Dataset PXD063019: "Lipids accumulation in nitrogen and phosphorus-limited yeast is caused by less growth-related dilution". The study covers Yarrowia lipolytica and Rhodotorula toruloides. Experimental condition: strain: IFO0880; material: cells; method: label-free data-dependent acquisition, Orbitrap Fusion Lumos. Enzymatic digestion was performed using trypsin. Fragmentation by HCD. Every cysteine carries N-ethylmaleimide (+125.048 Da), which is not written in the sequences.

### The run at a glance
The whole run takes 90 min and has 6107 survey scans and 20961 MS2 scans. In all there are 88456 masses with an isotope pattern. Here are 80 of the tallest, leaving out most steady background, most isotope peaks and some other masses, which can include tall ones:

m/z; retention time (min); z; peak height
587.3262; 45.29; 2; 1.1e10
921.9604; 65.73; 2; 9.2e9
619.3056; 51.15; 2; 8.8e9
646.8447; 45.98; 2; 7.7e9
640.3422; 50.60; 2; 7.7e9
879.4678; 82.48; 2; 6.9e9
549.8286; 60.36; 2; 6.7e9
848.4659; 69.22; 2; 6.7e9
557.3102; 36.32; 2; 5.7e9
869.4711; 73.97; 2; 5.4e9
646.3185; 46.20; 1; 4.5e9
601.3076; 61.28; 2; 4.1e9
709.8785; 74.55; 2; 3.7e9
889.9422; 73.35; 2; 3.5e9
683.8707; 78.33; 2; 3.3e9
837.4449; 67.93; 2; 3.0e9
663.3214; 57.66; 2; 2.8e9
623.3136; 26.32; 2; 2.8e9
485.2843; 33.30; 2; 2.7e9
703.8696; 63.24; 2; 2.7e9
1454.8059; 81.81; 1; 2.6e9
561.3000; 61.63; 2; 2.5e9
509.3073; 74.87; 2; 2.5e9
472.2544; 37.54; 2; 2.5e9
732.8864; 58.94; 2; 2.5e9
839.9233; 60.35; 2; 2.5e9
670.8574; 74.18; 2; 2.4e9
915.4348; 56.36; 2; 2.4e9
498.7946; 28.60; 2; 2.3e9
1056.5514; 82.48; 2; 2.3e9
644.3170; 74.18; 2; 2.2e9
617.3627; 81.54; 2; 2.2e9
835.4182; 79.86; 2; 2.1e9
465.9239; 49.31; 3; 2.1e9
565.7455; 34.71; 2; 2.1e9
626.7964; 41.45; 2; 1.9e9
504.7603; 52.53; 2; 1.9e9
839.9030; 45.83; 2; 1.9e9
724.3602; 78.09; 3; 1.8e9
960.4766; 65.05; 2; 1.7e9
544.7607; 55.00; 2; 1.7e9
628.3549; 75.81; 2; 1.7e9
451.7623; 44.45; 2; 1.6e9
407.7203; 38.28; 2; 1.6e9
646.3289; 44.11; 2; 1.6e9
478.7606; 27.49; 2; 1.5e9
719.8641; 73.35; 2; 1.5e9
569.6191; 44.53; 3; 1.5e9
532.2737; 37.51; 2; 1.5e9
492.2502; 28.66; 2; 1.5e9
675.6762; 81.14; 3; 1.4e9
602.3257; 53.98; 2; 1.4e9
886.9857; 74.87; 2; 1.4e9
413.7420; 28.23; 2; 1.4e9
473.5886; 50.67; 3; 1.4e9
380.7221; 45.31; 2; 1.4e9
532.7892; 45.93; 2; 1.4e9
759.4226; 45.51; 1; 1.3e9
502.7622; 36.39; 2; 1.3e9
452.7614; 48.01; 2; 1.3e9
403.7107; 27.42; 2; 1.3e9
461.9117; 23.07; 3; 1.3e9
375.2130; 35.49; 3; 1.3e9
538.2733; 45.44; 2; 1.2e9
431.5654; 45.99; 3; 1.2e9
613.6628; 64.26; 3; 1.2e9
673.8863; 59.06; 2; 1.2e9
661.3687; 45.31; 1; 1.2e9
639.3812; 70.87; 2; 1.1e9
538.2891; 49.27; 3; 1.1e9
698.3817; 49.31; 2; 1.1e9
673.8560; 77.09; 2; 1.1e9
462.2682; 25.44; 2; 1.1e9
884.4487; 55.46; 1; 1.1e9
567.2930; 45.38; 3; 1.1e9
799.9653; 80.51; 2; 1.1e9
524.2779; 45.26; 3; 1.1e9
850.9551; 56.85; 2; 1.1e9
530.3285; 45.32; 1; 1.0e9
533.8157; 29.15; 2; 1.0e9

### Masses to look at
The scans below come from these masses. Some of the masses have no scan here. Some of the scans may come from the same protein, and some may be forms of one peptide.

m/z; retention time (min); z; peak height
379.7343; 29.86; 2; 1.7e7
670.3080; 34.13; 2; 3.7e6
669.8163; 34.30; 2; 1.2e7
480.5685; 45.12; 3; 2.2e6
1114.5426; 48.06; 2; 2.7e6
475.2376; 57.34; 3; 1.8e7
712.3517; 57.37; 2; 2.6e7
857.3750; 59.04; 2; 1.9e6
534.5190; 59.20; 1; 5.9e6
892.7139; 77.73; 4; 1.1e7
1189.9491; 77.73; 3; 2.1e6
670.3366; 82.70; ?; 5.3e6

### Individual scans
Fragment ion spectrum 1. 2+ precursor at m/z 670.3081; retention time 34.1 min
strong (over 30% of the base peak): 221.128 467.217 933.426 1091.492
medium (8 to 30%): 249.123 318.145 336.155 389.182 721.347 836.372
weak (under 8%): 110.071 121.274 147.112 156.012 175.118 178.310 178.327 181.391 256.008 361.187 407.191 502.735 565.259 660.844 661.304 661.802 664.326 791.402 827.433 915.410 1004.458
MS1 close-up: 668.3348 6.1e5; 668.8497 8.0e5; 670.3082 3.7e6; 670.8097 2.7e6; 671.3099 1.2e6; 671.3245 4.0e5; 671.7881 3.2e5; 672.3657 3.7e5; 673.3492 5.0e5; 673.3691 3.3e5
What each peak is: 175.118 (y1 +R), 565.259 (y5), 664.326 (y6 +V), 721.347 (y7 +G), 836.372 (y8 +N[+0.9840]), 933.426 (y9 +P), 467.217 (y9(2+)), 1004.458 (y10 +A), 502.735 (y10(2+)), 1091.492 (y11 +S), 249.123 (b2 +TF), 336.155 (b3 +S), 407.191 (b4 +A), 915.410 (y9-H2O), 318.145 (b3-H2O), 389.182 (b4-H2O), 221.128 (a2), 661.304 (p-H2O(2+)), 661.802 (p-NH3(2+))
Ranking:
1. TFSAPN[+0.9840]GVSTSDR (confidence 0.99)
From: Polynucleotide 5'-hydroxyl-kinase GRC3 (FGENESH: predicted gene_10.322, A0A0K3CIY0)

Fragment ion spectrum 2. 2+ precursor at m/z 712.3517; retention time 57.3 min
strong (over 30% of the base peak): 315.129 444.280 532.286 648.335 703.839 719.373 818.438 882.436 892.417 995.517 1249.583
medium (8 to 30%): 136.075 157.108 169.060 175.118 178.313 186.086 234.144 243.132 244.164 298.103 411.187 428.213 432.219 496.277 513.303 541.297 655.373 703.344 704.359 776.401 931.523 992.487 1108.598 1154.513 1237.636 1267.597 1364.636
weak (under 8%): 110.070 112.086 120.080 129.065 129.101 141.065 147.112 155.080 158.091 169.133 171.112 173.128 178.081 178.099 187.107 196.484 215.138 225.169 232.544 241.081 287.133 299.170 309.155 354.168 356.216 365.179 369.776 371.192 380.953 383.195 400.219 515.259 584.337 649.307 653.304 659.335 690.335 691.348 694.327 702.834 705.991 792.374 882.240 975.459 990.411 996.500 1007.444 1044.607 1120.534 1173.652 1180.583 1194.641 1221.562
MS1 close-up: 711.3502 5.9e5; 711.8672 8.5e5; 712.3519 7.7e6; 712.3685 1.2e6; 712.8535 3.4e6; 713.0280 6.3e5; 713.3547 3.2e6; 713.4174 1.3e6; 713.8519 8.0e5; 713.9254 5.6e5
What each peak is: 175.118 (y1 +R), 432.219 (y3 +QE), 892.417 (y7), 1007.444 (y8 +D), 1154.513 (y9 +F), 1267.597 (y10 +L), 532.286 (b4), 992.487 (b8), 1120.534 (b9 +Q), 1249.583 (b10 +E), 157.108 (y1-H2O), 158.091 (y1-NH3), 287.133 (y2-NH3), 990.411 (y8-NH3), 515.259 (b4-NH3), 975.459 (b8-NH3), 703.344 (p-H2O(2+)), 703.839 (p-NH3(2+)), 112.086 (imm. R-NH3), 120.080 (imm. F)
Ranking:
1. RLFDLMSEQER (confidence 0.99)
From: SET domain-containing protein (AAT19DRAFT_13616, A0A2T0AC28)
Likely co-fragmented peptide: GQELLYAGM[+15.9949]PISK [z=2] - 147.112 (y1), 186.086 (b2), 234.144 (y2), 315.129 (b3), 428.213 (b4), 444.280 (y4), 541.297 (b5), 648.335 (y6), 704.359 (b6), 719.373 (y7), 882.436 (y8), 995.517 (y9), 1108.598 (y10)

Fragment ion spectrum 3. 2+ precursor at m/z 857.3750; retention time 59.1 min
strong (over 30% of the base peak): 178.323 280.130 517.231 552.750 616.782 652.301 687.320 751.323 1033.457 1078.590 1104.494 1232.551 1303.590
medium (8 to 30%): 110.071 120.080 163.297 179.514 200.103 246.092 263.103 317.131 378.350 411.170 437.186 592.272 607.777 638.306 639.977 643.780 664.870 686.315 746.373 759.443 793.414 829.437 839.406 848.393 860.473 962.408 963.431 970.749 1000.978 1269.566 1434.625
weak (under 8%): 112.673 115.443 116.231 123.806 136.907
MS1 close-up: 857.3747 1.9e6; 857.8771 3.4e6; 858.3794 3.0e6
What each peak is: 280.130 (y2 +NF), 411.170 (y3 +M), 963.431 (y9), 751.323 (b6), 962.408 (b8 +PN), 1033.457 (b9 +A), 517.231 (b9(2+)), 1104.494 (b10 +A), 552.750 (b10(2+)), 1232.551 (b11 +Q), 616.782 (b11(2+)), 1303.590 (b12 +A), 652.301 (b12(2+)), 1434.625 (b13 +M), 263.103 (y2-NH3), 607.777 (b11-H2O(2+)), 643.780 (b12-NH3(2+)), 200.103 (int. AQ), 246.092 (int. MN), 317.131 (int. AMN), 110.071 (imm. H), 120.080 (imm. F)
Ranking:
1. INHSCAPNAAQAMNF (confidence 0.99)
From: SET domain-containing protein (AAT19DRAFT_13616, A0A2T0AC28)

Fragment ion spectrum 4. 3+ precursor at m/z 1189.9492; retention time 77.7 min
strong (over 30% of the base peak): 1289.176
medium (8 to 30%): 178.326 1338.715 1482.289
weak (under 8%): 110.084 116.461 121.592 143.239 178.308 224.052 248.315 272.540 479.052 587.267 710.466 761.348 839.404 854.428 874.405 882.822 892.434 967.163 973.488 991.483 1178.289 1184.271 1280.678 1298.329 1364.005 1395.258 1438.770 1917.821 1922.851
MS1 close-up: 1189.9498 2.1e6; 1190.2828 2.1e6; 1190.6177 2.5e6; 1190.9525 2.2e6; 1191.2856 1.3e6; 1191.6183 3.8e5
What each peak is: 1289.176 (y26(2+)), 1338.715 (y27(2+) +V), 1395.258 (y28(2+) +L), 1438.770 (y29(2+) +S), 1482.289 (y30(2+) +S), 892.434 (b9), 991.483 (b10 +V), 1280.678 (y26-NH3(2+)), 587.267 (b6-H2O), 874.405 (b9-H2O), 973.488 (b10-H2O), 1184.271 (p-NH3(3+))
Ranking:
1. SSTTDLSSLVPSSASAAARPHSPSLAGQTIFSPLAR (confidence 0.60)
From: Mitochondrial PGP phosphatase-domain containing protein (AAT19DRAFT_10900, A0A2S9ZYD4), if the peptide is right

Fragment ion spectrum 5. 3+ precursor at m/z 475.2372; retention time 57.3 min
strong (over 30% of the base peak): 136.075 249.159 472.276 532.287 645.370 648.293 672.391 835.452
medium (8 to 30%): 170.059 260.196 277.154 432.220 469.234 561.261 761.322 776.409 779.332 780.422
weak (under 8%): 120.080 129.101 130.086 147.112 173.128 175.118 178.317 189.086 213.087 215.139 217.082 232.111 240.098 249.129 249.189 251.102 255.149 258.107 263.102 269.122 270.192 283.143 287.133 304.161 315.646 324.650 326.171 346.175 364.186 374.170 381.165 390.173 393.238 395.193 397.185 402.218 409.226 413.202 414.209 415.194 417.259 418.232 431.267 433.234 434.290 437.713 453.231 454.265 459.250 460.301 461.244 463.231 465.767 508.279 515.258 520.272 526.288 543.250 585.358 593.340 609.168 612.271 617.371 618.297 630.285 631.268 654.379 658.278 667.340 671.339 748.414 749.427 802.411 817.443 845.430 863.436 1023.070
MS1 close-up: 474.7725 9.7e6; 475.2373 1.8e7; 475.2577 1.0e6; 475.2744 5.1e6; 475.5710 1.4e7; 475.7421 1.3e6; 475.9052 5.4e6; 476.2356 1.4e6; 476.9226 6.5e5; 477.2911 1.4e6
The same neutral mass as scan 2, in a different charge state and at about the same time. Recurring here: that scan's b4, y1 and y3.
What each peak is: 175.118 (y1 +R), 304.161 (y2 +E), 432.220 (y3 +Q), 561.261 (y4 +E), 648.293 (y5 +S), 324.650 (y5(2+)), 779.332 (y6 +M), 390.173 (y6(2+)), 270.192 (b2 +RL), 417.259 (b3 +F), 532.287 (b4 +D), 645.370 (b5 +L), 776.409 (b6 +M), 863.436 (b7 +S), 287.133 (y2-NH3), 414.209 (y3-H2O), 415.194 (y3-NH3), 543.250 (y4-H2O), 630.285 (y5-H2O), 631.268 (y5-NH3), 315.646 (y5-H2O(2+)), 761.322 (y6-H2O), 381.165 (y6-H2O(2+)), 515.258 (b4-NH3), 845.430 (b7-H2O), 617.371 (a5), 748.414 (a6), 835.452 (a7), 469.234 (p-H2O(3+)), 189.086 (int. SE-CO), 217.082 (int. SE), 240.098 (int. EQ-H2O), 258.107 (int. EQ), 263.102 (int. FD), 120.080 (imm. F)
Ranking:
1. RLFDLMSEQER (confidence 0.99)
From: SET domain-containing protein (AAT19DRAFT_13616, A0A2T0AC28)

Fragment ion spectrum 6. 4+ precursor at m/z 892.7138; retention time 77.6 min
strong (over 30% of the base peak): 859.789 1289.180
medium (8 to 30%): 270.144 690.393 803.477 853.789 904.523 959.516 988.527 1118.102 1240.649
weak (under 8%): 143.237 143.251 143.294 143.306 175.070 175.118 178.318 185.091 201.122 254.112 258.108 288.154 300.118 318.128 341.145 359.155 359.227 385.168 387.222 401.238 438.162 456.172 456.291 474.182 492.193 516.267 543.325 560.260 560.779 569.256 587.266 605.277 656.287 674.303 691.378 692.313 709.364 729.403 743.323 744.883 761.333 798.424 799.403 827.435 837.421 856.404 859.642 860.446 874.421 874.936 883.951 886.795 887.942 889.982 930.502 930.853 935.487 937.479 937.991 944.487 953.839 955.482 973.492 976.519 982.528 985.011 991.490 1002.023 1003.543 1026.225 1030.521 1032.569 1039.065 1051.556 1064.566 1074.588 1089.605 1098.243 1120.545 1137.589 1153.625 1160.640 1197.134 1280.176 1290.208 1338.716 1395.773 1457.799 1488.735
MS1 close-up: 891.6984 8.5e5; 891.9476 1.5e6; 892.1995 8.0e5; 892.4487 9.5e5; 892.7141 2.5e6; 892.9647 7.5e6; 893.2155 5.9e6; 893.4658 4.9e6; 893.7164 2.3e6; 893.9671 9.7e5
What each peak is: 175.118 (y1 +R), 456.291 (y4 +PLA), 543.325 (y5 +S), 690.393 (y6 +F), 803.477 (y7 +I), 904.523 (y8 +T), 1032.569 (y9 +Q), 1089.605 (y10 +G), 1160.640 (y11 +A), 1457.799 (y14 +PSL), 729.403 (y14(2+)), 889.982 (y17(2+) +PHS), 1003.543 (y19(2+) +AR), 1039.065 (y20(2+) +A), 1074.588 (y21(2+) +A), 1118.102 (y22(2+) +S), 1153.625 (y23(2+) +A), 1197.134 (y24(2+) +S), 798.424 (y24(3+)), 1240.649 (y25(2+) +S), 827.435 (y25(3+)), 1289.180 (y26(2+) +P), 859.789 (y26(3+)), 1338.716 (y27(2+) +V), 930.502 (y28(3+) +L), 959.516 (y29(3+) +S), 988.527 (y30(3+) +S), 1026.225 (y31(3+) +L), 1064.566 (y32(3+) +D), 1098.243 (y33(3+) +T), 175.070 (b2 +SS), 492.193 (b5 +TTD), 605.277 (b6 +L), 692.313 (b7 +S), 991.490 (b10 +SLV), 1280.176 (y26-H2O(2+)), 258.108 (b3-H2O), 359.155 (b4-H2O), 474.182 (b5-H2O), 587.266 (b6-H2O), 674.303 (b7-H2O), 761.333 (b8-H2O), 874.421 (b9-H2O), 973.492 (b10-H2O), 185.091 (int. PS), 201.122 (int. LS), 270.144 (int. LSS-H2O), 288.154 (int. LSS), 300.118 (int. TTD-H2O), 318.128 (int. TTD), 387.222 (int. SSLV), 401.238 (int. LSSL)
Ranking:
1. SSTTDLSSLVPSSASAAARPHSPSLAGQTIFSPLAR (confidence 0.99)
From: Mitochondrial PGP phosphatase-domain containing protein (AAT19DRAFT_10900, A0A2S9ZYD4)

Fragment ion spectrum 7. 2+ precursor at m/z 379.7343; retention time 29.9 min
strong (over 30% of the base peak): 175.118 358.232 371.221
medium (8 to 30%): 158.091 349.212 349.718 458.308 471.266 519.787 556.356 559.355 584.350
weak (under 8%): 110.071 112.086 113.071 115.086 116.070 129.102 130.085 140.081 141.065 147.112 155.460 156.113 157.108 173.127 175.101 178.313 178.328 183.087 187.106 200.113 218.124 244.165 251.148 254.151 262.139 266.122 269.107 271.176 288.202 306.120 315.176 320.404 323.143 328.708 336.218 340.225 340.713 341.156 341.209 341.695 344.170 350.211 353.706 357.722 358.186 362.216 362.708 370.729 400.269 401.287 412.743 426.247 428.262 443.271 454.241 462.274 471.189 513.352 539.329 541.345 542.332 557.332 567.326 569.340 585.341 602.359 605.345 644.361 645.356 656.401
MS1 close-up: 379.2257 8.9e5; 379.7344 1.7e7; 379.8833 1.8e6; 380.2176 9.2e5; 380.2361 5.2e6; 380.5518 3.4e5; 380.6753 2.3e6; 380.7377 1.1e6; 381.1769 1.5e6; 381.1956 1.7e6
What each peak is: 175.118 (y1 +R), 288.202 (y2 +L), 401.287 (y3 +L), 458.308 (y4 +G), 602.359 (y6 +SG), 358.186 (b4), 471.266 (b5 +L), 584.350 (b6 +L), 157.108 (y1-H2O), 158.091 (y1-NH3), 271.176 (y2-NH3), 341.156 (b4-NH3), 454.241 (b5-NH3), 567.326 (b6-NH3), 443.271 (a5), 556.356 (a6), 370.729 (p-H2O(2+)), 371.221 (p-NH3(2+)), 112.086 (imm. R-NH3)
Ranking:
1. RSGGLLR (confidence 0.75)
From: Protein phosphatase (AAT19DRAFT_16463, A0A2T0A3E9), if the peptide is right

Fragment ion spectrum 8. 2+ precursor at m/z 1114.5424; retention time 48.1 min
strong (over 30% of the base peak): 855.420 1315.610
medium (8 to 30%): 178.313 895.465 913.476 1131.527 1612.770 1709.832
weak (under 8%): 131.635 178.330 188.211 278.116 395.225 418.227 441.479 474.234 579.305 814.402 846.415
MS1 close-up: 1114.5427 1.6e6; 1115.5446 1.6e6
What each peak is: 418.227 (y4), 1131.527 (y12), 1315.610 (y14 +PS), 1612.770 (y17 +PTV), 1709.832 (y18 +P), 855.420 (y18(2+)), 814.402 (b8), 913.476 (b9 +V), 846.415 (y18-H2O(2+)), 895.465 (b9-H2O)
Ranking:
1. FVGTNPPTVPSPPSSSNGSPSSK (confidence 0.90)
From: Protein phosphatase (AAT19DRAFT_16463, A0A2T0A3E9)

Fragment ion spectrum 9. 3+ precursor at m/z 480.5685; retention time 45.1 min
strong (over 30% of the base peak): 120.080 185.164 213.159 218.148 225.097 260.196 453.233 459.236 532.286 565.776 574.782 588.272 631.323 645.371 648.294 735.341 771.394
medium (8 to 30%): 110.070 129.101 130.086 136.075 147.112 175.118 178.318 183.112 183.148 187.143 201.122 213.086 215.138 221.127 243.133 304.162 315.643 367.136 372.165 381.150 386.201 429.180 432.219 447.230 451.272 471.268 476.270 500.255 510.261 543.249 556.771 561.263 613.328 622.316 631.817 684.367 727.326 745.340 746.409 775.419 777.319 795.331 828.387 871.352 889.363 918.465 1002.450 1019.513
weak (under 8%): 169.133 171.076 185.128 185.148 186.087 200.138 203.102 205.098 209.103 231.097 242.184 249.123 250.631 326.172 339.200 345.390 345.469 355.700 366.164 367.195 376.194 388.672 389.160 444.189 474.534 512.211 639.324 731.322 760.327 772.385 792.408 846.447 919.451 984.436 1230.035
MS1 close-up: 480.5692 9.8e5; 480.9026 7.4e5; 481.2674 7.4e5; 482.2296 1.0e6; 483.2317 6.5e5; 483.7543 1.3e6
Compared with scan 5, the neutral mass is about 15.99 Da heavier. The peaks in common include scan 5's b4, b5, y1, y2, y3, y4 and y5. Shifted by that mass: scan 5's b6 to 792.408, y6 to 795.331.
What each peak is: 175.118 (y1 +R), 304.162 (y2 +E), 432.219 (y3 +Q), 561.263 (y4 +E), 648.294 (y5 +S), 795.331 (y6 +M[+15.9949]), 532.286 (b4), 645.371 (b5 +L), 792.408 (b6 +M[+15.9949]), 543.249 (y4-H2O), 315.643 (y5-H2O(2+)), 777.319 (y6-H2O), 389.160 (y6-H2O(2+)), 459.236 (p-CH4SO(3+)), 120.080 (imm. F)
Ranking:
1. RLFDLM[+15.9949]SEQER (confidence 0.99)
From: SET domain-containing protein (AAT19DRAFT_13616, A0A2T0AC28)

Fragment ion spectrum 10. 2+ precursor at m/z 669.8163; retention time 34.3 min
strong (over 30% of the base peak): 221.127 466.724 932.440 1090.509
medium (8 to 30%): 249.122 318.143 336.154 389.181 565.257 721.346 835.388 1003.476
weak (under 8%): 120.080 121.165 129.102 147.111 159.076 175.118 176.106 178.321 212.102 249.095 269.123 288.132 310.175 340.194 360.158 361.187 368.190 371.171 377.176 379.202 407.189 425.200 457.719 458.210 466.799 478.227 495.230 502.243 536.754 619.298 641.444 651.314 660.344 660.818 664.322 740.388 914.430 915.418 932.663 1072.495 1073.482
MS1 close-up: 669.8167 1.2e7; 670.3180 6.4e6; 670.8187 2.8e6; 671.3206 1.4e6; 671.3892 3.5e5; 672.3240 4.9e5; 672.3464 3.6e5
Against scan 1, the neutral mass is about 0.98 Da lighter. The peaks in common include that scan's b2, b3, b4, y1, y5, y6 and y7. Moved by the same mass, divided by the ion's charge: that scan's y8 to 835.388, y9 to 932.440, y9(2+) to 466.724, y10 to 1003.476, y10(2+) to 502.243.
What each peak is: 175.118 (y1 +R), 377.176 (y3 +SD), 478.227 (y4 +T), 565.257 (y5 +S), 664.322 (y6 +V), 721.346 (y7 +G), 835.388 (y8 +N), 932.440 (y9 +P), 466.724 (y9(2+)), 1003.476 (y10 +A), 502.243 (y10(2+)), 1090.509 (y11 +S), 619.298 (y12(2+) +F), 249.122 (b2 +TF), 336.154 (b3 +S), 407.189 (b4 +A), 914.430 (y9-H2O), 915.418 (y9-NH3), 457.719 (y9-H2O(2+)), 458.210 (y9-NH3(2+)), 1072.495 (y11-H2O), 1073.482 (y11-NH3), 536.754 (y11-H2O(2+)), 318.143 (b3-H2O), 389.181 (b4-H2O), 221.127 (a2), 660.818 (p-H2O(2+)), 159.076 (int. SA), 212.102 (int. PN), 269.123 (int. PNG), 368.190 (int. PNGV), 120.080 (imm. F)
Ranking:
1. TFSAPNGVSTSDR (confidence 0.99)
From: Polynucleotide 5'-hydroxyl-kinase GRC3 (FGENESH: predicted gene_10.322, A0A0K3CIY0)

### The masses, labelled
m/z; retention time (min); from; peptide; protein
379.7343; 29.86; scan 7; RSGGLLR (uncertain); Protein phosphatase (A0A2T0A3E9), if the peptide is right
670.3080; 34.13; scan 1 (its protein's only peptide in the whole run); TFSAPN[+0.9840]GVSTSDR; Polynucleotide 5'-hydroxyl-kinase GRC3 (A0A0K3CIY0) (rests on one peptide)
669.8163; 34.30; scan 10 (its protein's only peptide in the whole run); TFSAPNGVSTSDR; Polynucleotide 5'-hydroxyl-kinase GRC3 (A0A0K3CIY0) (rests on one peptide)
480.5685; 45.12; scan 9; RLFDLM[+15.9949]SEQER; SET domain-containing protein (A0A2T0AC28)
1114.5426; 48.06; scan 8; FVGTNPPTVPSPPSSSNGSPSSK; Protein phosphatase (A0A2T0A3E9)
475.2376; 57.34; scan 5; RLFDLMSEQER; SET domain-containing protein (A0A2T0AC28)
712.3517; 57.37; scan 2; RLFDLMSEQER; SET domain-containing protein (A0A2T0AC28)
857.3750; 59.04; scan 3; INHSCAPNAAQAMNF; SET domain-containing protein (A0A2T0AC28)
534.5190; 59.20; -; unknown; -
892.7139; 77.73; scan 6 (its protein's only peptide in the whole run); SSTTDLSSLVPSSASAAARPHSPSLAGQTIFSPLAR; Mitochondrial PGP phosphatase-domain containing protein (A0A2S9ZYD4) (rests on one peptide)
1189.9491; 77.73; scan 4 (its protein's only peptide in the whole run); SSTTDLSSLVPSSASAAARPHSPSLAGQTIFSPLAR (uncertain); Mitochondrial PGP phosphatase-domain containing protein (A0A2S9ZYD4), if the peptide is right (rests on one peptide)
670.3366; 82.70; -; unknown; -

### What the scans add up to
- Scans 2, 3, 5 and 9: 2 peptides of SET domain-containing protein (AAT19DRAFT_13616, A0A2T0AC28). These scans cover residues 130-140 and 196-210 of its 348 residues.